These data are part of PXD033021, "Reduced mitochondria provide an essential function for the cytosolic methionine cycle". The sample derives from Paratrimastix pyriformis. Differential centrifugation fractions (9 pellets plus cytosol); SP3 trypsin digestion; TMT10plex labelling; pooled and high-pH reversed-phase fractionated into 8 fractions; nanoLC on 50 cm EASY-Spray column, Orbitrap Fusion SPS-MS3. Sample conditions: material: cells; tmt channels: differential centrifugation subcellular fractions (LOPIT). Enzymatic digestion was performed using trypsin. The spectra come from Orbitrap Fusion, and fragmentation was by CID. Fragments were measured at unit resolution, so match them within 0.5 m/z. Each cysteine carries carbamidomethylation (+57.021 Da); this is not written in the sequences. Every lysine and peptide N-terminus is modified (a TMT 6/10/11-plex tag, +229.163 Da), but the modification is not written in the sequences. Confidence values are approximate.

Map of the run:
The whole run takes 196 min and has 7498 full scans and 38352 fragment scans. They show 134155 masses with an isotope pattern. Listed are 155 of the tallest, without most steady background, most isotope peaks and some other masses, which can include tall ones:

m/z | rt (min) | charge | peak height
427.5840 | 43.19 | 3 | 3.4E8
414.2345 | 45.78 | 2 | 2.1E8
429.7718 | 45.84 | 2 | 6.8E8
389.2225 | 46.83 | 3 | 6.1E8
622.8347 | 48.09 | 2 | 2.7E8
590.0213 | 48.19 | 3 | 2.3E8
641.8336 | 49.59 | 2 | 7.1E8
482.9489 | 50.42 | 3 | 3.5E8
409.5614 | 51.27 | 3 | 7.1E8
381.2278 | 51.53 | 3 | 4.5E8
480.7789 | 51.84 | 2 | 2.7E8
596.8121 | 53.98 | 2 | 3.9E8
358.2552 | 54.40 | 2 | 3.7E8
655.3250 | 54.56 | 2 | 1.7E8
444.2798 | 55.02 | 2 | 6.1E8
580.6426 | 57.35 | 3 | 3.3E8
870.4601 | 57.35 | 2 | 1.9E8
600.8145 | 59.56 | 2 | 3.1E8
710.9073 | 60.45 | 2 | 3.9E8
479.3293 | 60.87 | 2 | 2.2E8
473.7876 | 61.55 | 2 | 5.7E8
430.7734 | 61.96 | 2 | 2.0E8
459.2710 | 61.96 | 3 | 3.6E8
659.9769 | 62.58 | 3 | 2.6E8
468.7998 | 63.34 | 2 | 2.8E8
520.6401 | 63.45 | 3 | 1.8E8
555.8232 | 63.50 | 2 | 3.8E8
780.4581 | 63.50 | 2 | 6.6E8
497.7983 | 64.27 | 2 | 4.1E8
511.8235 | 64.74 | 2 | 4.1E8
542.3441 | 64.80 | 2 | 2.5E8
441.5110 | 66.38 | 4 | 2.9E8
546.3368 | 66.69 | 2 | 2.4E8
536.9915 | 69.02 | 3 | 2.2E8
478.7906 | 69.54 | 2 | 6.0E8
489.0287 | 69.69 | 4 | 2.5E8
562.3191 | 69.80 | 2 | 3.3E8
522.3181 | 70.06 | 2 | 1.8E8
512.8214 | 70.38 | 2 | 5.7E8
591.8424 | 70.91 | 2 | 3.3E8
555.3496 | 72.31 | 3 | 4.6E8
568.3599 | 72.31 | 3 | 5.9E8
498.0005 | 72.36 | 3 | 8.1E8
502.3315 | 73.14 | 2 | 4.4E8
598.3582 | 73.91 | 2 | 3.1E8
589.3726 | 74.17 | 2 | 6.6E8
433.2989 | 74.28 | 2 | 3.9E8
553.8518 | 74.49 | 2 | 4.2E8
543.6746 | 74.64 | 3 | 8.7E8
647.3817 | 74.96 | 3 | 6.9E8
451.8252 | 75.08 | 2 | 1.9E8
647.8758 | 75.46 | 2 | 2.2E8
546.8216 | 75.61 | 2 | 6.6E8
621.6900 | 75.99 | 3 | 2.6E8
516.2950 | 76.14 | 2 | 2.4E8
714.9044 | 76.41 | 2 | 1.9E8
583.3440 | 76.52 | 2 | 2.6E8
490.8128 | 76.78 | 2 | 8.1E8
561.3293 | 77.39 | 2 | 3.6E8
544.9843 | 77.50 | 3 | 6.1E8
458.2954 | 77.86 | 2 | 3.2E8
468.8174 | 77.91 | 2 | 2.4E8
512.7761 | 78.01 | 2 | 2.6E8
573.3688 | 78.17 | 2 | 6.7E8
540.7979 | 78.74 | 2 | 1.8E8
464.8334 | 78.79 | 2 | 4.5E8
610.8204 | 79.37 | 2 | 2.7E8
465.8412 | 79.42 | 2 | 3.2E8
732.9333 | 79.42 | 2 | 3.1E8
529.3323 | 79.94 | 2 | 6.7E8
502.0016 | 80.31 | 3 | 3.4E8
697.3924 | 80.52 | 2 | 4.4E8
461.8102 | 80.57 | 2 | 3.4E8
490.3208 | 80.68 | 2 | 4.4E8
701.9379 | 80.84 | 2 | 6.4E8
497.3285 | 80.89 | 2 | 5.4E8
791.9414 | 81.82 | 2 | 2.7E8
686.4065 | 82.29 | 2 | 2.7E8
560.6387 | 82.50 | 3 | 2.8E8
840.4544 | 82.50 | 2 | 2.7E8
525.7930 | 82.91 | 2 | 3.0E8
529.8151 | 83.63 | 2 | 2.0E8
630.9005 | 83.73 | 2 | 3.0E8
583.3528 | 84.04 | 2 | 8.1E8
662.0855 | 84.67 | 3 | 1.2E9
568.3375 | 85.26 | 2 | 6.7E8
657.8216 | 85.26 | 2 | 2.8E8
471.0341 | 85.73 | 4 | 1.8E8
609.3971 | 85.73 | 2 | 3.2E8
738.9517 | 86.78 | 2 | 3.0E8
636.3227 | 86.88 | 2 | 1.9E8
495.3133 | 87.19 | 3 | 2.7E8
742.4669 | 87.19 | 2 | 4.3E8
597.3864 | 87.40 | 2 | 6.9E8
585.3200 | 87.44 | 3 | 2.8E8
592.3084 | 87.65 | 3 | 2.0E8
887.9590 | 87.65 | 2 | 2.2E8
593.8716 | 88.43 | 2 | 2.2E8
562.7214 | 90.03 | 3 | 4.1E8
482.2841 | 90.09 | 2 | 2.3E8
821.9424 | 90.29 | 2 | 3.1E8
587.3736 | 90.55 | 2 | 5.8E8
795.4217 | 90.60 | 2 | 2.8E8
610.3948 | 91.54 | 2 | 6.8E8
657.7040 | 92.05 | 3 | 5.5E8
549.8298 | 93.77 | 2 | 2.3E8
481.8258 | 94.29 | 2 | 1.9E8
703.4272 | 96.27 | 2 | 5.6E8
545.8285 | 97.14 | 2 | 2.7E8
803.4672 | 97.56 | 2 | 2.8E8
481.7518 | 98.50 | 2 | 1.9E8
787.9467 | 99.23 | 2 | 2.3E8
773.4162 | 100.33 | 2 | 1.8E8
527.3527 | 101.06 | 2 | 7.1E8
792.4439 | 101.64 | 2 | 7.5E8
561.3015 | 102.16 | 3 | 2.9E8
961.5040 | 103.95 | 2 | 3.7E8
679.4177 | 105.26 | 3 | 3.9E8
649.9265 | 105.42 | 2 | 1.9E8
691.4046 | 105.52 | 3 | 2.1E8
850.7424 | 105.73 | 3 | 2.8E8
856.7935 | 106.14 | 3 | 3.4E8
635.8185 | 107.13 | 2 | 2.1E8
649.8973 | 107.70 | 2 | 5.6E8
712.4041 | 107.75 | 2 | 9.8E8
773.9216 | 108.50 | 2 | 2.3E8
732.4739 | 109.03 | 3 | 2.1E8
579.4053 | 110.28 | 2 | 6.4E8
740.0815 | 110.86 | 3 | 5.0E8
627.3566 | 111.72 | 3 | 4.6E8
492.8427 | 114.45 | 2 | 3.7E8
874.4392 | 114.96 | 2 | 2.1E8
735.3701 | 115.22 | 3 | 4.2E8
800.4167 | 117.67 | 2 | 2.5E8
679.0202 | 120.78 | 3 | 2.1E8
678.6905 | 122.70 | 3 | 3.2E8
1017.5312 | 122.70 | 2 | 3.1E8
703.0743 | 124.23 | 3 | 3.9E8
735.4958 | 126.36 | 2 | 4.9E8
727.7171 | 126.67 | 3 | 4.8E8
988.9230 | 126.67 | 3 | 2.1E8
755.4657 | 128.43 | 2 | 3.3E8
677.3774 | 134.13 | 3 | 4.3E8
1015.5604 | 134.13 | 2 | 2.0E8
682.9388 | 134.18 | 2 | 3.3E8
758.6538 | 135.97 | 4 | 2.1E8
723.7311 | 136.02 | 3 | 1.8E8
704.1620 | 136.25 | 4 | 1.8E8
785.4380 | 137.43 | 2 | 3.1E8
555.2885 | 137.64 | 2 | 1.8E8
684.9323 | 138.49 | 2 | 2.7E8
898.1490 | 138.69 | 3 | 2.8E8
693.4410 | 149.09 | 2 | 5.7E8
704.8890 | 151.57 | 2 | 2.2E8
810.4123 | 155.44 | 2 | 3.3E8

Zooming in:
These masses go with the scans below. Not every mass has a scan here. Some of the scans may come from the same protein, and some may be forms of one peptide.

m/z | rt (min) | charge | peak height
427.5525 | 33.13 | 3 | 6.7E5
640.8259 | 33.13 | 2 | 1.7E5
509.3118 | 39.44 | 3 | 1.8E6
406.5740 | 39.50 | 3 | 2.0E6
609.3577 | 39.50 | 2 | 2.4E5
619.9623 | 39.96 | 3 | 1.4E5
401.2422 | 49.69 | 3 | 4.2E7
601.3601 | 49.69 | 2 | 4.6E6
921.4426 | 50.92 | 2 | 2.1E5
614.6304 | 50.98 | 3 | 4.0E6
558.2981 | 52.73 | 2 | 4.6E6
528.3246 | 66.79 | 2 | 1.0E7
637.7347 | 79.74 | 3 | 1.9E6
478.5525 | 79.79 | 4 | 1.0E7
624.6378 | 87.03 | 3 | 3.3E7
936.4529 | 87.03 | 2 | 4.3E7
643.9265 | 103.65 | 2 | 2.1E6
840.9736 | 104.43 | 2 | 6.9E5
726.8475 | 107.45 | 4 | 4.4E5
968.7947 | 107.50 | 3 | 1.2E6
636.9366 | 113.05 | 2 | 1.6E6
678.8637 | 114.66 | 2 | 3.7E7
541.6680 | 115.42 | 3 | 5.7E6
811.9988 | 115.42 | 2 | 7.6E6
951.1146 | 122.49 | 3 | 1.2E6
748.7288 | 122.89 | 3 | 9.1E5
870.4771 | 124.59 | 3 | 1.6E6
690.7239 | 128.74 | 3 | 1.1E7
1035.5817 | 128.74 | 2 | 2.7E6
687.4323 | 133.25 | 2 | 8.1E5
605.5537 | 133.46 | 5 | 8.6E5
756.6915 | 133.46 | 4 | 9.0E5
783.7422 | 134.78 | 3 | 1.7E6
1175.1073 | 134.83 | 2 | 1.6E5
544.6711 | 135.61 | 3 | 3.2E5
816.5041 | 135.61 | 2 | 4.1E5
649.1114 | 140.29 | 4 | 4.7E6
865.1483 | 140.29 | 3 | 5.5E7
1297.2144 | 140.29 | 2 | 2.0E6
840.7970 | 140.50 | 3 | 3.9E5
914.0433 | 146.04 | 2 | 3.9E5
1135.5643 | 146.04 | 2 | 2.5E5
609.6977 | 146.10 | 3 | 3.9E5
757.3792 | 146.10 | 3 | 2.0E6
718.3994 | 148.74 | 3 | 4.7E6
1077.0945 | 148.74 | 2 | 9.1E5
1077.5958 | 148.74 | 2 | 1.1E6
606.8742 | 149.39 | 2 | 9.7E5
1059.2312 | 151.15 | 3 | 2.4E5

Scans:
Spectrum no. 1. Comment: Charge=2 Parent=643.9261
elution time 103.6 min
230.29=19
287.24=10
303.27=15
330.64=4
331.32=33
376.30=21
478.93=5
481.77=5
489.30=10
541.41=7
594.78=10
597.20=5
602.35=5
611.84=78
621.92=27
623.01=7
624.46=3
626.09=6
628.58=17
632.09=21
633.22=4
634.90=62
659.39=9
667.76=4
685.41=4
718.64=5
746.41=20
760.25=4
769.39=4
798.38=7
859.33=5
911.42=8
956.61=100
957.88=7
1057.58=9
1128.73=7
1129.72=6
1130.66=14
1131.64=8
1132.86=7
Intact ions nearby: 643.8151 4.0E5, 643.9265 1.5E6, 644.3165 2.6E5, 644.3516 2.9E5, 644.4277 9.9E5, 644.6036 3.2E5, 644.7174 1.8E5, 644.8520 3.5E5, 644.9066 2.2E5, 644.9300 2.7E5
Marked peaks:
376.30: y(1)+
489.30: y(2)+
602.35: y(3)+
659.39: y(4)+
746.41: y(5)+
956.61: y(7)+
478.93: y(7)++
331.32: b(1)+
541.41: b(3)+
628.58: b(4)+
685.41: b(5)+
798.38: b(6)+
911.42: b(7)+
303.27: a(1)+
634.90: p-H2O++
Top hit: TPISGLLK, moderate; else TPLSGILK, very low

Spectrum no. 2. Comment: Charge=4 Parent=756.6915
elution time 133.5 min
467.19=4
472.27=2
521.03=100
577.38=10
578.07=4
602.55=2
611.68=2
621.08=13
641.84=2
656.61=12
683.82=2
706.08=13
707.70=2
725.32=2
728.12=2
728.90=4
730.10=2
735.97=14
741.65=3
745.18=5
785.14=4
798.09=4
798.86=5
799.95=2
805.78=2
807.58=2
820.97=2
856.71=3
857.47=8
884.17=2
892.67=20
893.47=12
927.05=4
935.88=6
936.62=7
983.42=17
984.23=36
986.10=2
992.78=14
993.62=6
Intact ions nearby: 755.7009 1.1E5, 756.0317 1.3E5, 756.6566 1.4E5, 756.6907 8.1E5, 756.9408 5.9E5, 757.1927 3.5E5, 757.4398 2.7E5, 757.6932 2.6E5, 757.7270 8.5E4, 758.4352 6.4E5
Marked peaks:
521.03: y(5)++
577.38: y(6)++
621.08: y(7)++
656.61: y(8)++
706.08: y(9)++
741.65: y(10)++
785.14: y(11)++
807.58: b(13)++
892.67: b(15)++
935.88: b(16)++
992.78: b(17)++
983.42: b(17)-H2O++
Top hit: HDDPALLETYASAVASLPPLKK, high

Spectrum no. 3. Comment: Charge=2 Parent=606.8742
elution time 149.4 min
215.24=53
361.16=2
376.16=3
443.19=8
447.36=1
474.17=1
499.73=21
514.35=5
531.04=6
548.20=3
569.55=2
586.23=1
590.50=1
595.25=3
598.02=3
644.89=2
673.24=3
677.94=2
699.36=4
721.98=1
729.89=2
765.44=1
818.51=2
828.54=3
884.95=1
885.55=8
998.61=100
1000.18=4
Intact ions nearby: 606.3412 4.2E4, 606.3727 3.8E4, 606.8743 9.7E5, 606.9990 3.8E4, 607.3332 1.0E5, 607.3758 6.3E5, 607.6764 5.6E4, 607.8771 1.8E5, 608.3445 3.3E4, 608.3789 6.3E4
Marked peaks:
215.24: y(2)+
514.35: y(5)+
699.36: b(5)+
828.54: b(6)+
885.55: b(7)+
998.61: b(8)+
598.02: p-H2O++
Top hit: ATALIEGLPV, very high

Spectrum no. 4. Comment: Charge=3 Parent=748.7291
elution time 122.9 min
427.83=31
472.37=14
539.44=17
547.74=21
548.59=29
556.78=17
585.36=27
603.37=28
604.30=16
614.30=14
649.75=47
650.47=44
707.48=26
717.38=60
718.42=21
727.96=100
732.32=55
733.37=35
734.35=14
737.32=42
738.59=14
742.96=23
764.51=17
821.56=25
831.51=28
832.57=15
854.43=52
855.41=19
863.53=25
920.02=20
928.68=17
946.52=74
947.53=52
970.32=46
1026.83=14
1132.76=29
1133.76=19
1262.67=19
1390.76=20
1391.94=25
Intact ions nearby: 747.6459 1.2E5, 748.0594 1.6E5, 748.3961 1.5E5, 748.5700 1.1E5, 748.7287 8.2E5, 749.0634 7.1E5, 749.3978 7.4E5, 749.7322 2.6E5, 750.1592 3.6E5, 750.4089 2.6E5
Marked peaks:
603.37: y(5)+
717.38: y(6)+
854.43: y(7)+
556.78: y(9)++
614.30: y(10)++
649.75: y(11)++
707.48: y(12)++
472.37: b(2)+
585.36: b(3)+
732.32: b(4)+
831.51: b(5)+
946.52: b(6)+
1390.76: b(10)+
764.51: b(11)++
928.68: b(14)++
547.74: y(9)-H2O++
821.56: b(12)++ or y(14)-H2O++
742.96: p-H2O+++
718.42: y(6)+ isotope
832.57: b(5)+ isotope
855.41: y(7)+ isotope
947.53: b(6)+ isotope
Top hit: LEIFVDADEEHNTLTIR, very high

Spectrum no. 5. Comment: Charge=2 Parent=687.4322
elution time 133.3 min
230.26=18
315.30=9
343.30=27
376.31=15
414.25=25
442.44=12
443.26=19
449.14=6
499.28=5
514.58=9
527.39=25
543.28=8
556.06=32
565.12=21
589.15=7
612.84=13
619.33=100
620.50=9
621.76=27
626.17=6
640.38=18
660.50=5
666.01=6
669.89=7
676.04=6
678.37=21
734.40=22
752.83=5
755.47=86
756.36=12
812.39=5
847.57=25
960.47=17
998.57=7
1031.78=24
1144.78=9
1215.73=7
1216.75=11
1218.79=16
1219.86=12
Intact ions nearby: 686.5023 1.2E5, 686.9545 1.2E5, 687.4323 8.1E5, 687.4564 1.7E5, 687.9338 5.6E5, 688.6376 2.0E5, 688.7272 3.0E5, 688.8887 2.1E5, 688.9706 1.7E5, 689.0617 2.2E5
Marked peaks:
376.31: y(1)+
619.33: y(3)+
734.40: y(4)+
847.57: y(5)+
960.47: y(6)+
1031.78: y(7)+
343.30: b(1)+
414.25: b(2)+
527.39: b(3)+
640.38: b(4)+
755.47: b(5)+
812.39: b(6)+
998.57: b(7)+
315.30: a(1)+
499.28: a(3)+
678.37: p-H2O++
620.50: y(3)+ isotope
756.36: b(5)+ isotope
Top hit: LAILN(deam)GWK, very high

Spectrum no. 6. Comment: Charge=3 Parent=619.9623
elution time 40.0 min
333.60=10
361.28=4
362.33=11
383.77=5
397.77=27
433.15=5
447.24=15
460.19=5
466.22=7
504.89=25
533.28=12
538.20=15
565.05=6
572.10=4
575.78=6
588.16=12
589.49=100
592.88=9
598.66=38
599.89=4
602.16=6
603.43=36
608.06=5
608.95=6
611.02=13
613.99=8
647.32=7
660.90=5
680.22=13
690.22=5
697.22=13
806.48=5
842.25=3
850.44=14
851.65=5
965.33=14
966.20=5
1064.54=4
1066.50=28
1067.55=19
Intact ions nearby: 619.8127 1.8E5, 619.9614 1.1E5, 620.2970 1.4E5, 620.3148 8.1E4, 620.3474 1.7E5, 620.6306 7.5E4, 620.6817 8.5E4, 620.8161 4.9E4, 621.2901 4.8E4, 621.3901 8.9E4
Marked peaks:
565.05: y(4)+
680.22: y(5)+
850.44: y(7)+
965.33: y(8)+
1064.54: y(9)+
660.90: y(12)++
538.20: b(3)+
333.60: b(4)++
362.33: b(5)++
397.77: b(6)++
447.24: b(7)++
504.89: b(8)++
589.49: b(10)++
647.32: b(11)++
842.25: b(14)++
588.16: y(11)-NH3++ or y(11)-H2O++
613.99: p-H2O+++
966.20: y(8)+ isotope
Top hit: NGHQGAVDGIDENM(ox)R, very high

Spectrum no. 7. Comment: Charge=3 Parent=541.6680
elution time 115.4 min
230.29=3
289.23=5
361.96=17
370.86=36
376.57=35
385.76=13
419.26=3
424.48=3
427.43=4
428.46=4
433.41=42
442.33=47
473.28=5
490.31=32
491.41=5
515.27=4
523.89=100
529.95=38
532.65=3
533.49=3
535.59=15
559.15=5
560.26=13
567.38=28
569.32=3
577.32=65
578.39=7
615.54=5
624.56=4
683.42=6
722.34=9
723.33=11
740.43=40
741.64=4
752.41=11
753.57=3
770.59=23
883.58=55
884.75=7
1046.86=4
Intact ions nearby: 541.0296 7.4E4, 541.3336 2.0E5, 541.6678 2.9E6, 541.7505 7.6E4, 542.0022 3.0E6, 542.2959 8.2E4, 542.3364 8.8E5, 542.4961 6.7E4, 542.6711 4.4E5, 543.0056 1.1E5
Marked peaks:
490.31: y(2)+
577.32: y(3)+
289.23: y(3)++
740.43: y(4)+
370.86: y(4)++
427.43: y(5)++
569.32: b(3)+
683.42: b(4)+
770.59: b(5)+
385.76: b(5)++
883.58: b(6)+
442.33: b(6)++
523.89: b(7)++
567.38: b(8)++
624.56: b(9)++
473.28: y(2)-NH3+
560.26: y(3)-NH3+
722.34: y(4)-H2O+
723.33: y(4)-NH3+
752.41: b(5)-H2O+
433.41: b(6)-H2O++
615.54: b(9)-H2O++
428.46: a(2)+
535.59: p-H2O+++
491.41: y(2)+ isotope
578.39: y(3)+ isotope
753.57: b(5)-H2O+ isotope
884.75: b(6)+ isotope
Top hit: LIINSLYSNK, very high

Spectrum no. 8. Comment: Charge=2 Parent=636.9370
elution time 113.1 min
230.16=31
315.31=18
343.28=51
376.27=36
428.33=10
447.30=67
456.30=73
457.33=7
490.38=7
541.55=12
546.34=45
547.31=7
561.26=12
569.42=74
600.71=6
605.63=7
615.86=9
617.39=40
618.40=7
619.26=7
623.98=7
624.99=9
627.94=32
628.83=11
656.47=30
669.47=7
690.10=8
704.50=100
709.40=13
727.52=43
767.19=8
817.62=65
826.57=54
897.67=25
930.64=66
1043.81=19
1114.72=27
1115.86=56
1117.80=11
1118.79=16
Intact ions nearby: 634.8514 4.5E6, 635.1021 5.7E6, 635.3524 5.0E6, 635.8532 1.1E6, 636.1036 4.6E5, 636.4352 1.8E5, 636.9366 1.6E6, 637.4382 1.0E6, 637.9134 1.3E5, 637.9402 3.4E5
Marked peaks:
376.27: y(1)+
447.30: y(2)+
546.34: y(3)+
617.39: y(4)+
704.50: y(5)+
817.62: y(6)+
930.64: y(7)+
343.28: b(1)+
456.30: b(2)+
569.42: b(3)+
656.47: b(4)+
727.52: b(5)+
826.57: b(6)+
897.67: b(7)+
709.40: b(5)-H2O+
315.31: a(1)+
428.33: a(2)+
541.55: a(3)+
627.94: p-H2O++
457.33: b(2)+ isotope
547.31: y(3)+ isotope
618.40: y(4)+ isotope
Top hit: LLLSAVAK, very high

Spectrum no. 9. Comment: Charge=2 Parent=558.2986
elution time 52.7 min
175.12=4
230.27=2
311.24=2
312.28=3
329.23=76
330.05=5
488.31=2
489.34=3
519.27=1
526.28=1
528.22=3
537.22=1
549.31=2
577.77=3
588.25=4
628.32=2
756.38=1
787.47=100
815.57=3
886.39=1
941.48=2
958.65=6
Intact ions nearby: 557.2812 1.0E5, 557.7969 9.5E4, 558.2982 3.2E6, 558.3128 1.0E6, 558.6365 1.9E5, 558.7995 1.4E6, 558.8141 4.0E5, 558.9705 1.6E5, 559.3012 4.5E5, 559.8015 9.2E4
Marked peaks:
175.12: y(1)+
329.23: y(3)+
488.31: b(2)+
787.47: b(5)+
941.48: b(7)+
311.24: y(3)-H2O+
312.28: y(3)-NH3+
549.31: p-H2O++
Top hit: EELADPGR, high

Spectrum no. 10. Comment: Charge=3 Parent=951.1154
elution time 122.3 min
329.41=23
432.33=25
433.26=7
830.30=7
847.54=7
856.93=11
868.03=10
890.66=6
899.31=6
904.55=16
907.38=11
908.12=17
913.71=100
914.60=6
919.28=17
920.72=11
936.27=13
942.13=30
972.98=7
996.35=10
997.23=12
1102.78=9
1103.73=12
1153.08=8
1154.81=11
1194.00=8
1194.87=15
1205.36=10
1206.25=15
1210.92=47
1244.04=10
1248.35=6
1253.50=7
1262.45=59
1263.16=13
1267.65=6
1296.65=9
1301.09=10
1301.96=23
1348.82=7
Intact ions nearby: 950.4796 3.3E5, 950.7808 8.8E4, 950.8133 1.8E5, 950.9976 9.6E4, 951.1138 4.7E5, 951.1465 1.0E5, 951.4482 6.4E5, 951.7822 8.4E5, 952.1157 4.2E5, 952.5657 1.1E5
Marked peaks: nothing assigned
Top hit: not identified

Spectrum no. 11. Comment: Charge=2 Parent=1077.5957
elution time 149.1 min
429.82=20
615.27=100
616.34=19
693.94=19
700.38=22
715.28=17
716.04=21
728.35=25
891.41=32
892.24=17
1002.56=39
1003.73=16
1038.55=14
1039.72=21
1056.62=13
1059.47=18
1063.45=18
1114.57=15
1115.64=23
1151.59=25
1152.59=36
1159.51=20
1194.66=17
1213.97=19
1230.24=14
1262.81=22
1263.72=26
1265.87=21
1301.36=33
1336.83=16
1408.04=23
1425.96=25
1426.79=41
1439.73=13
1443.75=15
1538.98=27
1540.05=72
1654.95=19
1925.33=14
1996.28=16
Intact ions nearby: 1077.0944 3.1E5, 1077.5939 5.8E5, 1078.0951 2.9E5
Marked peaks:
715.28: y(6)+
1002.56: y(9)+
1115.64: y(10)+
1262.81: y(11)+
1425.96: y(12)+
1538.98: y(13)+
615.27: b(4)+
728.35: b(5)+
891.41: b(6)+
1038.55: b(7)+
1151.59: b(8)+
700.38: a(5)+
616.34: b(4)+ isotope
892.24: b(6)+ isotope
1003.73: y(9)+ isotope
Top hit: AQADIYFITGESVQLLR as its M+1 isotope, high

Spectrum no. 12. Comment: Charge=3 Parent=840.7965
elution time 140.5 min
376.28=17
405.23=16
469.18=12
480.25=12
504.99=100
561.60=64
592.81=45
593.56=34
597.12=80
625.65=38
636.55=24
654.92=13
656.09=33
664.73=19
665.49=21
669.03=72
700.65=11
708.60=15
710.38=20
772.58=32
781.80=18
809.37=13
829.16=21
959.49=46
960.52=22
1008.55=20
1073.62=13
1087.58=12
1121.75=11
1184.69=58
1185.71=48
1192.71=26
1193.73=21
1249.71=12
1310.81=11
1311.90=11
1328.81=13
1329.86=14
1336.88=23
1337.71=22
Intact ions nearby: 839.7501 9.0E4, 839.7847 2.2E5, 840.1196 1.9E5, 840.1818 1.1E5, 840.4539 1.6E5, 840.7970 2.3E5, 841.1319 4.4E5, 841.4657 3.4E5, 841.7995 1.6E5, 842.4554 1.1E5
Marked peaks:
376.28: y(1)+
959.49: y(6)+
480.25: y(6)++
1087.58: y(7)+
1184.69: y(8)+
592.81: y(8)++
636.55: y(9)++
1328.81: y(10)+
664.73: y(10)++
700.65: y(11)++
710.38: b(4)+
809.37: b(5)+
405.23: b(5)++
1008.55: b(7)+
504.99: b(7)++
1121.75: b(8)+
1192.71: b(9)+
597.12: b(9)++
1249.71: b(10)+
625.65: b(10)++
1336.88: b(11)+
669.03: b(11)++
781.80: b(13)++
708.60: b(12)-H2O++
772.58: b(13)-H2O++
960.52: y(6)+ isotope
1185.71: y(8)+ isotope
1193.73: b(9)+ isotope
1337.71: b(11)+ isotope
Top hit: FAVYVQALAGSPQPEDEIK, very high

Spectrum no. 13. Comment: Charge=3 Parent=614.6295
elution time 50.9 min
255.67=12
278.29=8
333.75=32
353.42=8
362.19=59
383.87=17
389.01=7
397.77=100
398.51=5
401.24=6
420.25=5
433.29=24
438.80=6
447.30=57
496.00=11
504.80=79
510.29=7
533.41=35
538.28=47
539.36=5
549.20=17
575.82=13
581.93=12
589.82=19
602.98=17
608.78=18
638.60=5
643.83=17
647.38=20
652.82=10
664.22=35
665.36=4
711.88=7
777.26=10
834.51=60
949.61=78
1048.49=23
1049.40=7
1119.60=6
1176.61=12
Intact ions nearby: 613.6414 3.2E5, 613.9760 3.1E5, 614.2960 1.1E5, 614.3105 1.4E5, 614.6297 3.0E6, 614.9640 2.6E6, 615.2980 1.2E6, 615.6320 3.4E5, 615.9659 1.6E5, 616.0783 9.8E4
Compared with scan 6, the neutral mass is about 16.00 Da lighter. Recurring here: that scan's b(3)+, b(4)++, b(5)++, b(6)++, b(7)++, b(8)++, b(10)++ and b(11)++. Shifted by that mass, divided by the ion's charge: scan 6's y(4)+ to 549.20, y(5)+ to 664.22, y(8)+ to 949.61, y(9)+ to 1048.49, y(12)++ to 652.82.
Marked peaks:
420.25: y(3)+
549.20: y(4)+
664.22: y(5)+
777.26: y(6)+
949.61: y(8)+
1048.49: y(9)+
1119.60: y(10)+
1176.61: y(11)+
652.82: y(12)++
401.24: b(2)+
538.28: b(3)+
333.75: b(4)++
362.19: b(5)++
397.77: b(6)++
447.30: b(7)++
504.80: b(8)++
533.41: b(9)++
589.82: b(10)++
647.38: b(11)++
711.88: b(12)++
643.83: y(12)-H2O++
496.00: b(8)-H2O++
510.29: a(3)+
834.51: b(14)++ or y(7)+
608.78: p-H2O+++
539.36: b(3)+ isotope
665.36: y(5)+ isotope
1049.40: y(9)+ isotope
Top hit: NGHQGAVDGIDENMR, very high

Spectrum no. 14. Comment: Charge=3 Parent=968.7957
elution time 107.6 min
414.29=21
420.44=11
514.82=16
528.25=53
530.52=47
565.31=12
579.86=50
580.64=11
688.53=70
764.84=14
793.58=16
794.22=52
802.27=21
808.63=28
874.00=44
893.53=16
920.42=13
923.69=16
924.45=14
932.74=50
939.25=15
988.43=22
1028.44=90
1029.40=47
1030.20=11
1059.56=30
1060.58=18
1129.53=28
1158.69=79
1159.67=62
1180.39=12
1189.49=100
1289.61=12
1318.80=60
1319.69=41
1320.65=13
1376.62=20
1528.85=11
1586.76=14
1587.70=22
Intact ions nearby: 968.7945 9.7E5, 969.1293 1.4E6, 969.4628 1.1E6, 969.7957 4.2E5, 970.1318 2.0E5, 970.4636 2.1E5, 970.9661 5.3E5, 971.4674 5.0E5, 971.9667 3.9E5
Marked peaks:
528.25: y(4)+
688.53: y(5)+
802.27: y(6)+
1028.44: y(8)+
514.82: y(8)++
1129.53: y(9)+
565.31: y(9)++
1289.61: y(10)+
1376.62: y(11)+
1586.76: y(13)+
794.22: y(13)++
874.00: y(14)++
923.69: y(15)++
414.29: b(2)+
988.43: b(8)+
1059.56: b(9)+
530.52: b(9)++
1158.69: b(10)+
579.86: b(10)++
1318.80: b(11)+
1528.85: b(13)+
764.84: b(13)++
808.63: b(14)++
939.25: b(16)++
1189.49: b(20)++
1029.40: y(8)+ isotope
1060.58: b(9)+ isotope
1159.67: b(10)+ isotope
1319.69: b(11)+ isotope
Top hit: ALPSASTMAVCPLSCTPENCPQQR, very high

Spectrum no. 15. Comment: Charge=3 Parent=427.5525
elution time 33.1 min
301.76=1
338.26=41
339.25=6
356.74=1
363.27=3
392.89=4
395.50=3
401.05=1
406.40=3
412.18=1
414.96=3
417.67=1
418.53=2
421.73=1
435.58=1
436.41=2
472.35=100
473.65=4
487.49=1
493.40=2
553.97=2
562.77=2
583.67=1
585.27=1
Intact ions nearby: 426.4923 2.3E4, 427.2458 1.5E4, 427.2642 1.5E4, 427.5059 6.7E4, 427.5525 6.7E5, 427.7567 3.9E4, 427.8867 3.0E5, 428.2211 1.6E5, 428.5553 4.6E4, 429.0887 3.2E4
Marked peaks:
338.26: y(2)+
414.96: b(5)++
472.35: b(6)++
Top hit: RESPEDYR, high

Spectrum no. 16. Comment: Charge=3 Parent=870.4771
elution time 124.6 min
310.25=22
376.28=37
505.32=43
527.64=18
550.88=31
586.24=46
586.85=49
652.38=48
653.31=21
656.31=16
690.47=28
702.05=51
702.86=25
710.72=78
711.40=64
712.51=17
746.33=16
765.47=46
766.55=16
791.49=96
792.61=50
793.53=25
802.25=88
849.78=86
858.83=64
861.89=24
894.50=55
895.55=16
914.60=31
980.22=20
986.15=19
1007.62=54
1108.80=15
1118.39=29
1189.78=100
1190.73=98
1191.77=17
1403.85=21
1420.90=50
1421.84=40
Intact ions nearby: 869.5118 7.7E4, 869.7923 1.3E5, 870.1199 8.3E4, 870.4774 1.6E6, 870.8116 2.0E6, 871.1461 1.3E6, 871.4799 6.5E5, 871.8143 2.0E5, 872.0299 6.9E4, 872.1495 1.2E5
Marked peaks:
376.28: y(1)+
505.32: y(2)+
652.38: y(3)+
765.47: y(4)+
894.50: y(5)+
1007.62: y(6)+
1420.90: y(10)+
710.72: y(10)++
746.33: y(11)++
861.89: y(13)++
690.47: b(4)+
791.49: b(5)+
1189.78: b(9)+
802.25: b(13)++
858.83: b(14)++
1403.85: y(10)-NH3+
849.78: b(14)-H2O++
1108.80: b(18)-H2O++ or y(7)+
653.31: y(3)+ isotope
766.55: y(4)+ isotope
792.61: b(5)+ isotope
895.55: y(5)+ isotope
1421.84: y(10)+ isotope
Top hit: AILYTPETAPTNTLELM(ox)EK, very high

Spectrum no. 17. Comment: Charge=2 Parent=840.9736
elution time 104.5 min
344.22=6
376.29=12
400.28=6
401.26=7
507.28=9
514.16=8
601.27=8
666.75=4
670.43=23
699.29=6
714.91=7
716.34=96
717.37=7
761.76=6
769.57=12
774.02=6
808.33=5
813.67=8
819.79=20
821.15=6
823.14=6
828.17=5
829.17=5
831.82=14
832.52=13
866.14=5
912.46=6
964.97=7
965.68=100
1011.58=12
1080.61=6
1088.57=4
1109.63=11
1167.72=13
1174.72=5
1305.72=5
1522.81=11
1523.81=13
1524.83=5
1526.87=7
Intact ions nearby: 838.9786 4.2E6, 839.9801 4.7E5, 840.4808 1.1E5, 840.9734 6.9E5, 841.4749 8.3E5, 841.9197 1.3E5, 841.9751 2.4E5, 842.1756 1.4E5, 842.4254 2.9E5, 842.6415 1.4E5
Marked peaks:
376.29: y(1)+
507.28: y(2)+
670.43: y(3)+
769.57: y(4)+
965.68: y(6)+
1080.61: y(7)+
1167.72: y(8)+
344.22: b(1)+
401.26: b(2)+
514.16: b(3)+
601.27: b(4)+
716.34: b(5)+
813.67: b(6)+
912.46: b(7)+
1011.58: b(8)+
1174.72: b(9)+
1305.72: b(10)+
699.29: b(5)-NH3+
831.82: p-H2O++
717.37: b(5)+ isotope
Top hit: NGLSDPVVYMK, very high

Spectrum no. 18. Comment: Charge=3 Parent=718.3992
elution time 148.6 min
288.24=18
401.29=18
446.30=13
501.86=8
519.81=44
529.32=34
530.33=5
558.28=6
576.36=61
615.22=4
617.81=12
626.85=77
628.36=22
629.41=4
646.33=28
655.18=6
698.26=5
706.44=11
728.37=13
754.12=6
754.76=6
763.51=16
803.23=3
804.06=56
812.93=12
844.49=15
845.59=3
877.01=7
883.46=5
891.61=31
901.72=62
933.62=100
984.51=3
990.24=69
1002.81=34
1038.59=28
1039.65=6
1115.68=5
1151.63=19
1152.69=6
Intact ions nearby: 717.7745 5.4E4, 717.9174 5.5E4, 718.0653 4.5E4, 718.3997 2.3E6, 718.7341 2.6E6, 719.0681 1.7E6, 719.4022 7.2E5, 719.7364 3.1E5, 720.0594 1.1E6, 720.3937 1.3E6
Marked peaks:
288.24: y(2)+
401.29: y(3)+
529.32: y(4)+
628.36: y(5)+
844.49: y(7)+
501.86: y(9)++
1115.68: y(10)+
558.28: y(10)++
615.22: b(4)+
728.37: b(5)+
891.61: b(6)+
446.30: b(6)++
1038.59: b(7)+
519.81: b(7)++
1151.63: b(8)+
576.36: b(8)++
626.85: b(9)++
763.51: b(12)++
812.93: b(13)++
877.01: b(14)++
933.62: b(15)++
990.24: b(16)++
883.46: y(8)-H2O+
984.51: y(9)-H2O+
617.81: b(9)-H2O++
646.33: b(10)-H2O++
804.06: b(13)-H2O++
530.33: y(4)+ isotope
629.41: y(5)+ isotope
845.59: y(7)+ isotope
1039.65: b(7)+ isotope
1152.69: b(8)+ isotope
Top hit: AQADIYFITGESVQLLR, very high

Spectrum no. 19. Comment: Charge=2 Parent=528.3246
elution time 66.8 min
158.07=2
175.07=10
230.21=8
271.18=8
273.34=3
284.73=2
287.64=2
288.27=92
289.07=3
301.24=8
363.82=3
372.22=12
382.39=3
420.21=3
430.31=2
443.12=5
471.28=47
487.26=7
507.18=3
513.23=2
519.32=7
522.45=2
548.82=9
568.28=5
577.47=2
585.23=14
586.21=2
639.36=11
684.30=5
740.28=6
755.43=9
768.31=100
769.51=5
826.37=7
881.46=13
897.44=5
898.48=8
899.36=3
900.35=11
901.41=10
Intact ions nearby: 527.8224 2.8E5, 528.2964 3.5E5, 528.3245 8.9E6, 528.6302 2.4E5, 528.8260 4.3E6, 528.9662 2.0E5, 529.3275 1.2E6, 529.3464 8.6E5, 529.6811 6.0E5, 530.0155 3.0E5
Marked peaks:
175.07: y(1)+
288.27: y(2)+
585.23: y(5)+
684.30: y(6)+
755.43: y(7)+
301.24: b(1)+
372.22: b(2)+
471.28: b(3)+
639.36: b(5)+
768.31: b(6)+
881.46: b(7)+
158.07: y(1)-NH3+
271.18: y(2)-NH3+
519.32: p-H2O++
586.21: y(5)+ isotope
Top hit: AAVPAELR, very high

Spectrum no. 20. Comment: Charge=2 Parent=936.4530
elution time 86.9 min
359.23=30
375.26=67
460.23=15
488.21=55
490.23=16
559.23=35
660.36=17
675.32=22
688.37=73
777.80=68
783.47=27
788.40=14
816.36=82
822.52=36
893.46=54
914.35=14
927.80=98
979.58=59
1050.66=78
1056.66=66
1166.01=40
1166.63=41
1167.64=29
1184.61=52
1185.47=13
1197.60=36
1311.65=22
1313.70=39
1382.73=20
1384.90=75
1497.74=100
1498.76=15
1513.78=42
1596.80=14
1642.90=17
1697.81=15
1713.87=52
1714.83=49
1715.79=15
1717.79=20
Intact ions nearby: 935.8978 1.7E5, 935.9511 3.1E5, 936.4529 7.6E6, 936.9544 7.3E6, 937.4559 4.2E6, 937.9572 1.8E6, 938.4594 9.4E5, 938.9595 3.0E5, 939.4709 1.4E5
Marked peaks:
375.26: y(3)+
490.23: y(4)+
675.32: y(6)+
822.52: y(7)+
893.46: y(8)+
1056.66: y(9)+
1184.61: y(10)+
1313.70: y(11)+
1513.78: y(13)+
359.23: b(1)+
488.21: b(2)+
559.23: b(3)+
688.37: b(4)+
816.36: b(5)+
979.58: b(6)+
1050.66: b(7)+
1197.60: b(8)+
1311.65: b(9)+
1382.73: b(10)+
1497.74: b(11)+
1596.80: b(12)+
1697.81: b(13)+
460.23: a(2)+
660.36: a(4)+
788.40: a(5)+
927.80: p-H2O++
1185.47: y(10)+ isotope
1498.76: b(11)+ isotope
Top hit: EEAEQYAFNADVTR, very high

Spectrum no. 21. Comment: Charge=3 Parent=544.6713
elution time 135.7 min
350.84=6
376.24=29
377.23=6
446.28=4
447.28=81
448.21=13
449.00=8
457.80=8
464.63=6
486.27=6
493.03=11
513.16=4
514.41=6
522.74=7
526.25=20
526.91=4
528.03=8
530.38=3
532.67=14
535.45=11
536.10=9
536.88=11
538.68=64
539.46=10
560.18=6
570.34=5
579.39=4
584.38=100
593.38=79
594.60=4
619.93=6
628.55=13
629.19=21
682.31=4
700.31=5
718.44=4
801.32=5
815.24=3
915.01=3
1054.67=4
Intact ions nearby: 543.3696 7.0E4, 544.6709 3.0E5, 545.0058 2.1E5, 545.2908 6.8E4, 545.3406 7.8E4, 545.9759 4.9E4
Marked peaks:
376.24: y(1)+
447.28: y(2)+
560.18: y(3)+
718.44: y(5)+
700.31: b(4)+
801.32: b(5)+
486.27: b(7)++
536.88: b(8)++
593.38: b(9)++
629.19: b(10)++
682.31: b(4)-H2O+
584.38: b(9)-H2O++
619.93: b(10)-H2O++
538.68: p-H2O+++
377.23: y(1)+ isotope
448.21: y(2)+ isotope
Top hit: DLIETLGTIAK, very high

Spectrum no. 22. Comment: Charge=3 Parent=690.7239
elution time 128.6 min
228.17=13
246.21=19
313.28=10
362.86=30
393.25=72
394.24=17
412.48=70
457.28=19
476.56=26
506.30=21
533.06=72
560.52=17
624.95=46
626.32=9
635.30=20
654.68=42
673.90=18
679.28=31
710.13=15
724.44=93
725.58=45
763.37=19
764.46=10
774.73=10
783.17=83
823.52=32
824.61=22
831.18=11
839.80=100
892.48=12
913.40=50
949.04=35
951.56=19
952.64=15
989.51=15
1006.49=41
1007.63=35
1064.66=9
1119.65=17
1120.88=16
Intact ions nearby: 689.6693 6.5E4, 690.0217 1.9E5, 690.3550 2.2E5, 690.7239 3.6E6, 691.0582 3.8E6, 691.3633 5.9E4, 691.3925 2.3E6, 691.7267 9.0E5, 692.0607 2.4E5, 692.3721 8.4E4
Marked peaks:
246.21: y(2)+
393.25: y(3)+
506.30: y(4)+
635.30: y(5)+
763.37: y(6)+
892.48: y(7)+
1006.49: y(8)+
1119.65: y(9)+
560.52: y(9)++
673.90: y(11)++
457.28: b(2)+
313.28: b(4)++
724.44: b(5)+
362.86: b(5)++
823.52: b(6)+
951.56: b(7)+
1064.66: b(8)+
533.06: b(8)++
654.68: b(10)++
783.17: b(12)++
839.80: b(13)++
913.40: b(14)++
228.17: y(2)-H2O+
394.24: y(3)+ isotope
725.58: b(5)+ isotope
764.46: y(6)+ isotope
952.64: b(7)+ isotope
Top hit: INPAVVQLNEQEIFAR, very high

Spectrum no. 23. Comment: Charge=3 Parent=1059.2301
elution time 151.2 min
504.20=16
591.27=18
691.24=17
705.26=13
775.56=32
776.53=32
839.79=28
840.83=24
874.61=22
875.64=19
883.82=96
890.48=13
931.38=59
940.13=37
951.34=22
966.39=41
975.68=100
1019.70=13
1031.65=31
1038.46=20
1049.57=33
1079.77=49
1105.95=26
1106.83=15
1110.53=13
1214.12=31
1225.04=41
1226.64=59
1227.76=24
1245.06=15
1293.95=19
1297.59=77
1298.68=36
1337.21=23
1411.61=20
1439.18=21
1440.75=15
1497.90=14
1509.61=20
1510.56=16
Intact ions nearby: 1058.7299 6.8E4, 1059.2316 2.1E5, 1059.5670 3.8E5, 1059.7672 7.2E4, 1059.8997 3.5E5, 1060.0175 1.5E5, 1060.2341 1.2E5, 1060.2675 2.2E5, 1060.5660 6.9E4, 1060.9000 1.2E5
Marked peaks:
504.20: y(4)+
591.27: y(5)+
705.26: y(6)+
966.39: y(8)+
1079.77: y(9)+
1226.64: y(10)+
1297.59: y(11)+
1497.90: y(13)+
839.79: b(13)++
883.82: b(14)++
975.68: b(16)++
1049.57: b(17)++
1105.95: b(18)++
1337.21: b(22)++
874.61: b(14)-H2O++
940.13: b(15)++ or y(25)+++
1227.76: y(10)+ isotope
1298.68: y(11)+ isotope
Top hit: EQLEGRPTIALLQSIAFLCTNSPTMR, high

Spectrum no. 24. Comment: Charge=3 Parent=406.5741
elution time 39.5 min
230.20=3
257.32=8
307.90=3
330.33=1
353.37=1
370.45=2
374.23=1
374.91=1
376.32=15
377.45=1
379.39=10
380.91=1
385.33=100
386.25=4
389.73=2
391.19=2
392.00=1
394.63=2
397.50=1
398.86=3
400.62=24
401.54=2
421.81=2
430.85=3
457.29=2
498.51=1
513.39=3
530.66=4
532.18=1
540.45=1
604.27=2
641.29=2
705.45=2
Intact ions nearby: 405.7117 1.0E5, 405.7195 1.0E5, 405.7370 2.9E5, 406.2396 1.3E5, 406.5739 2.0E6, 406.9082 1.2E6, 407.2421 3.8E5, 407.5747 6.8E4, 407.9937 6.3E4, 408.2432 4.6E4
Marked peaks:
376.32: y(1)+
513.39: y(2)+
257.32: y(2)++
307.90: y(3)++
457.29: b(3)+
604.27: b(4)+
705.45: b(5)+
421.81: b(6)++
400.62: p-H2O+++
377.45: y(1)+ isotope
Top hit: GIGM(ox)THK, very high

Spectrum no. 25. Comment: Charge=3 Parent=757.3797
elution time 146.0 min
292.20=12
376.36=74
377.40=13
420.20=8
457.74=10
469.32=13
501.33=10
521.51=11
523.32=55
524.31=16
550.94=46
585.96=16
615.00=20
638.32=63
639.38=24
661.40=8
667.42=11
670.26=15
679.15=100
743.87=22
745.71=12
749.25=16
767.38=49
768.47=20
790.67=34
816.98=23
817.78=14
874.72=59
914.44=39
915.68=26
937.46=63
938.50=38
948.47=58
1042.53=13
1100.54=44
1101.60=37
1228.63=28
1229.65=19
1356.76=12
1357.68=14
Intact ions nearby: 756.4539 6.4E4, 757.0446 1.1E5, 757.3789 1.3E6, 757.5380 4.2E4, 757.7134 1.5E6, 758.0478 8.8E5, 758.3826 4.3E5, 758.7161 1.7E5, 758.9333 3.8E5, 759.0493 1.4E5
Marked peaks:
376.36: y(1)+
523.32: y(2)+
638.32: y(3)+
767.38: y(4)+
914.44: y(5)+
457.74: y(5)++
1042.53: y(6)+
585.96: y(7)++
667.42: y(8)++
501.33: b(3)+
661.40: b(4)+
937.46: b(6)+
469.32: b(6)++
1100.54: b(7)+
550.94: b(7)++
1228.63: b(8)+
615.00: b(8)++
1356.76: b(9)+
679.15: b(9)++
816.98: b(11)++
874.72: b(12)++
377.40: y(1)+ isotope
524.31: y(2)+ isotope
639.38: y(3)+ isotope
768.47: y(4)+ isotope
938.50: b(6)+ isotope
1101.60: b(7)+ isotope
1229.65: b(8)+ isotope
Top hit: GTLCEFYQQFEDFK, very high

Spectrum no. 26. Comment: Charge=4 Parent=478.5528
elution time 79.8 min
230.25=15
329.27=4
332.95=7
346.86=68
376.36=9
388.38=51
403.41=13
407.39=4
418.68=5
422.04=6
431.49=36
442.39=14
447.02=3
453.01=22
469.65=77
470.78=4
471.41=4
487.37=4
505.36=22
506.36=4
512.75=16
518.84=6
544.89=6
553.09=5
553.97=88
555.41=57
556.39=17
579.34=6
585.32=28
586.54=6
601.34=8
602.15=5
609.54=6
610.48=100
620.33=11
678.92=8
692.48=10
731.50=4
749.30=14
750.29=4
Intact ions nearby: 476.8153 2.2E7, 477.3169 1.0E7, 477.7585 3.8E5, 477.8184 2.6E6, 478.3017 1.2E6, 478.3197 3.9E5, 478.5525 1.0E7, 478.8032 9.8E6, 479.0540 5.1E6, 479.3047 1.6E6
Marked peaks:
376.36: y(1)+
505.36: y(2)+
620.33: y(3)+
749.30: y(4)+
553.97: y(5)++
610.48: y(6)++
678.92: y(7)++
453.01: y(7)+++
329.27: b(1)+
442.39: b(2)+
555.41: b(3)+
692.48: b(4)+
346.86: b(4)++
403.41: b(5)++
388.38: b(6)+++
431.49: b(7)+++
469.65: b(8)+++
512.75: b(9)+++
487.37: y(2)-H2O+
544.89: y(5)-H2O++
601.34: y(6)-H2O++
506.36: y(2)+ isotope
556.39: b(3)+ isotope
750.29: y(4)+ isotope
Top hit: VILHLKEDEK, very high

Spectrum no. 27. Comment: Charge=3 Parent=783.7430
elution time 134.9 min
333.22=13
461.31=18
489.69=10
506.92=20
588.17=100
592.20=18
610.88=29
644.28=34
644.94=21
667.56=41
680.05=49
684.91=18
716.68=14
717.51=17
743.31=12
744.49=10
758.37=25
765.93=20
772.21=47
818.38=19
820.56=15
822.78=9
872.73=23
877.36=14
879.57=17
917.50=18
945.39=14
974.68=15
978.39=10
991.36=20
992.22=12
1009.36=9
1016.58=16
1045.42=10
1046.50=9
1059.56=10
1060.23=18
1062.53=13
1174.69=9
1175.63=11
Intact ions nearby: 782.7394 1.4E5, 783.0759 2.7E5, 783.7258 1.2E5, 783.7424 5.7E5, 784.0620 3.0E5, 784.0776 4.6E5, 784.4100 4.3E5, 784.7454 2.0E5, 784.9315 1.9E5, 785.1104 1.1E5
Marked peaks:
333.22: y(3)+
461.31: y(4)+
592.20: y(5)+
820.56: y(7)+
877.36: y(8)+
991.36: y(9)+
1062.53: y(10)+
1175.63: y(11)+
588.17: y(11)++
743.31: b(5)+
1174.69: b(9)+
644.28: b(10)++
680.05: b(11)++
822.78: b(14)++
879.57: b(15)++
945.39: b(16)++
1009.36: b(17)++
1059.56: b(18)++
992.22: y(9)+ isotope
Top hit: ESALLTCVALANGDLMQTGR, high

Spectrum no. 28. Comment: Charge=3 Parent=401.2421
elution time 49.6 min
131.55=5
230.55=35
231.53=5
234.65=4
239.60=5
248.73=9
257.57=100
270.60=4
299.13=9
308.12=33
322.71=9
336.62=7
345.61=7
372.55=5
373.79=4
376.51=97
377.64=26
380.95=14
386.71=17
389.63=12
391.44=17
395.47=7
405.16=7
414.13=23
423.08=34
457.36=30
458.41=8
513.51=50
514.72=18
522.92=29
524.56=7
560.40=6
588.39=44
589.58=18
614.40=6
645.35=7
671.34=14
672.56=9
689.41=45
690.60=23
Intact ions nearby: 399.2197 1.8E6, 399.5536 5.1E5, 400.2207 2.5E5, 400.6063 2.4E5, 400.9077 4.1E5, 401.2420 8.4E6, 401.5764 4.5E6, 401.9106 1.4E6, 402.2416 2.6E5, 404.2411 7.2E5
Compared with scan 24, the neutral mass is about 16.00 Da lighter. Shared peaks include that scan's b(3)+, y(1)+ and y(2)+. Shifted by that mass, divided by the ion's charge: that scan's b(4)+ to 588.39, b(5)+ to 689.41, b(6)++ to 414.13.
Marked peaks:
376.51: y(1)+
513.51: y(2)+
614.40: y(3)+
457.36: b(3)+
588.39: b(4)+
689.41: b(5)+
414.13: b(6)++
377.64: y(1)+ isotope
589.58: b(4)+ isotope
690.60: b(5)+ isotope
Top hit: GIGMTHK, very high

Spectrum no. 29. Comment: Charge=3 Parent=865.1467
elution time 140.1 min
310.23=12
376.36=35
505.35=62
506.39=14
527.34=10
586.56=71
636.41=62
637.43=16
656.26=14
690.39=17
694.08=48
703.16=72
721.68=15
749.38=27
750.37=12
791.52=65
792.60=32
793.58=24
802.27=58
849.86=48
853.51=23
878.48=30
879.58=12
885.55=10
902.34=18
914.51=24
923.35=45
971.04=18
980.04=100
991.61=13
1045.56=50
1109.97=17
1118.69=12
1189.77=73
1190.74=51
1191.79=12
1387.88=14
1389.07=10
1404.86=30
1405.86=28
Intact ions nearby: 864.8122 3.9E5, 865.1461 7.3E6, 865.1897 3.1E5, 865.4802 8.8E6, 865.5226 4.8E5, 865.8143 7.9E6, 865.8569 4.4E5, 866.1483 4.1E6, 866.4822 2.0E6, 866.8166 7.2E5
Compared with scan 16, this peptide measures about 15.99 Da lighter. Shared peaks include that scan's b(4)+, b(5)+, b(9)+, b(13)++, y(1)+ and y(2)+. Shifted by that mass: that scan's y(3)+ to 636.41, y(4)+ to 749.38, y(5)+ to 878.48, y(6)+ to 991.61, y(10)+ to 1404.86.
Marked peaks:
376.36: y(1)+
505.35: y(2)+
636.41: y(3)+
749.38: y(4)+
878.48: y(5)+
991.61: y(6)+
1404.86: y(10)+
703.16: y(10)++
853.51: y(13)++
902.34: y(14)++
527.34: b(3)+
690.39: b(4)+
791.52: b(5)+
1118.69: b(8)+
1189.77: b(9)+
1387.88: b(11)+
802.27: b(13)++
923.35: b(15)++
980.04: b(16)++
1109.97: b(18)++
586.56: b(9)-H2O++
694.08: y(10)-H2O++ or b(11)++
506.39: y(2)+ isotope
637.43: y(3)+ isotope
750.37: y(4)+ isotope
792.60: b(5)+ isotope
879.58: y(5)+ isotope
1190.74: b(9)+ isotope
1389.07: b(11)+ isotope
1405.86: y(10)+ isotope
Top hit: AILYTPETAPTNTLELMEK, very high

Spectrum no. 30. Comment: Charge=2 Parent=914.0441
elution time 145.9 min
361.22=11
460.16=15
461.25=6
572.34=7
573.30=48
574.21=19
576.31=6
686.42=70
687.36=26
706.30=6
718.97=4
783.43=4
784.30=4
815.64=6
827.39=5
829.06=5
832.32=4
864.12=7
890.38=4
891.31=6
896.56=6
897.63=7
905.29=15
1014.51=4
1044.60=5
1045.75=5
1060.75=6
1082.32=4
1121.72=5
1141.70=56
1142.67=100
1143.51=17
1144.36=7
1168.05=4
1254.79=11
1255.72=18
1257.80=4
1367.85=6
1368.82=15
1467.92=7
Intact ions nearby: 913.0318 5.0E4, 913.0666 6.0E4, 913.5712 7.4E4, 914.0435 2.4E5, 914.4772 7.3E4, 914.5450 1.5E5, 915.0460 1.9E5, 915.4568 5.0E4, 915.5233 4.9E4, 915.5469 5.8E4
Marked peaks:
706.30: y(6)+
1044.60: y(9)+
1141.70: y(10)+
1254.79: y(11)+
1367.85: y(12)+
361.22: b(1)+
460.16: b(2)+
573.30: b(3)+
686.42: b(4)+
783.43: b(5)+
1121.72: b(8)+
905.29: p-H2O++
461.25: b(2)+ isotope
574.21: b(3)+ isotope
687.36: b(4)+ isotope
Top hit: MVLLPPQIPLTGYR, high

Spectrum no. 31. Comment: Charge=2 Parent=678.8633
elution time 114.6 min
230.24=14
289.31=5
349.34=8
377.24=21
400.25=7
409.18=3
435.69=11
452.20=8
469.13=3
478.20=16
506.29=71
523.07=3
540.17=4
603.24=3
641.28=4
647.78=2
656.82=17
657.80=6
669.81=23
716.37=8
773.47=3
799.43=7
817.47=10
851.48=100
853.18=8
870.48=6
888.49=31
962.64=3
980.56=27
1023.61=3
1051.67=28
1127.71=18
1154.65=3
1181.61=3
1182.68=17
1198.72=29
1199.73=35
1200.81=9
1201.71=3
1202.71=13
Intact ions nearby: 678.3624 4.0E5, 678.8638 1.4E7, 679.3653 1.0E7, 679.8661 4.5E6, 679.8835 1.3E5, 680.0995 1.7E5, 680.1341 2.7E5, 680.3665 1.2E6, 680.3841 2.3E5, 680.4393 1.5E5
Marked peaks:
469.13: y(3)+
540.17: y(4)+
641.28: y(5)+
851.48: y(7)+
980.56: y(8)+
377.24: b(1)+
506.29: b(2)+
603.24: b(3)+
716.37: b(4)+
817.47: b(5)+
888.49: b(6)+
1051.67: b(7)+
1182.68: b(8)+
452.20: y(3)-NH3+
799.43: b(5)-H2O+
870.48: b(6)-H2O+
349.34: a(1)+
478.20: a(2)+
1023.61: a(7)+
1154.65: a(8)+
669.81: p-H2O++
Top hit: FEPLTAYMR, very high

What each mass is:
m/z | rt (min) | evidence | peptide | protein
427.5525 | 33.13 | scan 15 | RESPEDYR | Endoplasmin (A0ABQ8UPP2)
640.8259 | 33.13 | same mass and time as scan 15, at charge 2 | RESPEDYR | Endoplasmin (A0ABQ8UPP2)
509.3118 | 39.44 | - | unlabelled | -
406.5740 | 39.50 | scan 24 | GIGM(ox)THK | Endoplasmin (A0ABQ8UPP2)
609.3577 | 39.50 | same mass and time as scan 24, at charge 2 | GIGM(ox)THK | Endoplasmin (A0ABQ8UPP2)
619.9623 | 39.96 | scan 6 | NGHQGAVDGIDENM(ox)R | Amidohydrolase family protein (A0ABQ8UP84)
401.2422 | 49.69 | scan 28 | GIGMTHK | Endoplasmin (A0ABQ8UPP2)
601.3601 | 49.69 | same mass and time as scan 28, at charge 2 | GIGMTHK | Endoplasmin (A0ABQ8UPP2)
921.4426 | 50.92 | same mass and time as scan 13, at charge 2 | NGHQGAVDGIDENMR | Amidohydrolase family protein (A0ABQ8UP84)
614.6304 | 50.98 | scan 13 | NGHQGAVDGIDENMR | Amidohydrolase family protein (A0ABQ8UP84)
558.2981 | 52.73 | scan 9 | EELADPGR | Uncharacterized protein (A0ABQ8UJJ0)
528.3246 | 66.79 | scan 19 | AAVPAELR | Uncharacterized protein (A0ABQ8UJJ0)
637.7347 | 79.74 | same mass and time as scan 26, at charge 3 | VILHLKEDEK | Endoplasmin (A0ABQ8UPP2)
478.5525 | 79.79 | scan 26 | VILHLKEDEK | Endoplasmin (A0ABQ8UPP2)
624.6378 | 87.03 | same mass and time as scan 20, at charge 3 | EEAEQYAFNADVTR | Endoplasmin (A0ABQ8UPP2)
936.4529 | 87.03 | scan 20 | EEAEQYAFNADVTR | Endoplasmin (A0ABQ8UPP2)
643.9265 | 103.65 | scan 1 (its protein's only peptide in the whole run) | TPISGLLK (I or L uncertain) | RING-type domain-containing protein (A0ABQ8UXV0) (rests on one peptide)
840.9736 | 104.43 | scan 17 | NGLSDPVVYMK | Growth hormone-regulated TBC protein 1 (A0ABQ8UJ36)
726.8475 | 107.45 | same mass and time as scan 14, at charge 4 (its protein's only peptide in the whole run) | ALPSASTMAVCPLSCTPENCPQQR | Cation Diffusion Facilitator (A0ABQ8UFA7) (rests on one peptide)
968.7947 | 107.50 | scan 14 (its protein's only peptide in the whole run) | ALPSASTMAVCPLSCTPENCPQQR | Cation Diffusion Facilitator (A0ABQ8UFA7) (rests on one peptide)
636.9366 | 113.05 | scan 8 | LLLSAVAK | Growth hormone-regulated TBC protein 1 (A0ABQ8UJ36)
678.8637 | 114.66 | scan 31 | FEPLTAYMR | Endoplasmin (A0ABQ8UPP2)
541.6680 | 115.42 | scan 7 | LIINSLYSNK | Endoplasmin (A0ABQ8UPP2)
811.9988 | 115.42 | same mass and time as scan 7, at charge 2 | LIINSLYSNK | Endoplasmin (A0ABQ8UPP2)
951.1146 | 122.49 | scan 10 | unlabelled | -
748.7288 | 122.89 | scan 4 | LEIFVDADEEHNTLTIR | Endoplasmin (A0ABQ8UPP2)
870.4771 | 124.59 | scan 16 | AILYTPETAPTNTLELM(ox)EK | Endoplasmin (A0ABQ8UPP2)
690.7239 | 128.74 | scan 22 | INPAVVQLNEQEIFAR | Amidohydrolase family protein (A0ABQ8UP84)
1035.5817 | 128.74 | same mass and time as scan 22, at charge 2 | INPAVVQLNEQEIFAR | Amidohydrolase family protein (A0ABQ8UP84)
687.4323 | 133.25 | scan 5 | LAILN(deam)GWK | Uncharacterized protein (A0ABQ8UJJ0)
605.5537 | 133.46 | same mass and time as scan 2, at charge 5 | HDDPALLETYASAVASLPPLKK | Uncharacterized protein (A0ABQ8UJJ0)
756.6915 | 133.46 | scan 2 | HDDPALLETYASAVASLPPLKK | Uncharacterized protein (A0ABQ8UJJ0)
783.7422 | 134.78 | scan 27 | ESALLTCVALANGDLMQTGR | Uncharacterized protein (A0ABQ8UJJ0)
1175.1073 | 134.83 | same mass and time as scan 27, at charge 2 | ESALLTCVALANGDLMQTGR | Uncharacterized protein (A0ABQ8UJJ0)
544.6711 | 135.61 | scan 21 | DLIETLGTIAK | Endoplasmin (A0ABQ8UPP2)
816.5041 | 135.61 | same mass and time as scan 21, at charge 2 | DLIETLGTIAK | Endoplasmin (A0ABQ8UPP2)
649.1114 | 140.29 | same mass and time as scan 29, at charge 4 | AILYTPETAPTNTLELMEK | Endoplasmin (A0ABQ8UPP2)
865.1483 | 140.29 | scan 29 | AILYTPETAPTNTLELMEK | Endoplasmin (A0ABQ8UPP2)
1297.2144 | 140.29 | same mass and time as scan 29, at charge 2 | AILYTPETAPTNTLELMEK | Endoplasmin (A0ABQ8UPP2)
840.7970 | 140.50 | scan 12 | FAVYVQALAGSPQPEDEIK | Flagellar associated protein (A0ABQ8U8S0)
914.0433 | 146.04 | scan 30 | MVLLPPQIPLTGYR | Growth hormone-regulated TBC protein 1 (A0ABQ8UJ36)
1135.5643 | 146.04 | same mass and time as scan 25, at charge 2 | GTLCEFYQQFEDFK | Growth hormone-regulated TBC protein 1 (A0ABQ8UJ36)
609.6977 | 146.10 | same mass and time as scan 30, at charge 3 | MVLLPPQIPLTGYR | Growth hormone-regulated TBC protein 1 (A0ABQ8UJ36)
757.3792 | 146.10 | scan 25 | GTLCEFYQQFEDFK | Growth hormone-regulated TBC protein 1 (A0ABQ8UJ36)
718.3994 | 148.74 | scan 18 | AQADIYFITGESVQLLR | Endoplasmin (A0ABQ8UPP2)
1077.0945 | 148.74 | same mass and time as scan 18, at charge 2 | AQADIYFITGESVQLLR | Endoplasmin (A0ABQ8UPP2)
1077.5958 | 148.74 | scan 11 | AQADIYFITGESVQLLR as its M+1 isotope | Endoplasmin (A0ABQ8UPP2)
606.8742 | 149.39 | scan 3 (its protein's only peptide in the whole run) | ATALIEGLPV | DUF541 domain-containing protein (A0ABQ8UTR7) (rests on one peptide)
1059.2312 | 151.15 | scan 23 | EQLEGRPTIALLQSIAFLCTNSPTMR | Uncharacterized protein (A0ABQ8UJJ0)

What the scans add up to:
- Scans 2, 5, 9, 19, 23 and 27: 6 peptides of Uncharacterized protein (PAPYR_4690, A0ABQ8UJJ0). These scans cover residues 407-414, 429-448, 623-656, 658-665 and 673-694 of its 694 residues.
- Scans 4, 7, 11, 15, 16, 18, 20, 21, 24, 26, 28, 29 and 31: 10 peptides of Endoplasmin (PAPYR_2601, A0ABQ8UPP2). These scans cover residues 23-36, 40-49, 86-102, 105-122, 197-206, 378-396, 469-476, 528-544 and 610-618 of its 706 residues.
- Scans 6, 13 and 22: 2 peptides of Amidohydrolase family protein (PAPYR_5732, A0ABQ8UP84). These scans cover residues 167-181 and 430-445 of its 457 residues.
- Scans 8, 17, 25 and 30: 4 peptides of Growth hormone-regulated TBC protein 1 (PAPYR_4765, A0ABQ8UJ36). These scans cover residues 37-47, 181-194, 329-336 and 398-411 of its 1229 residues.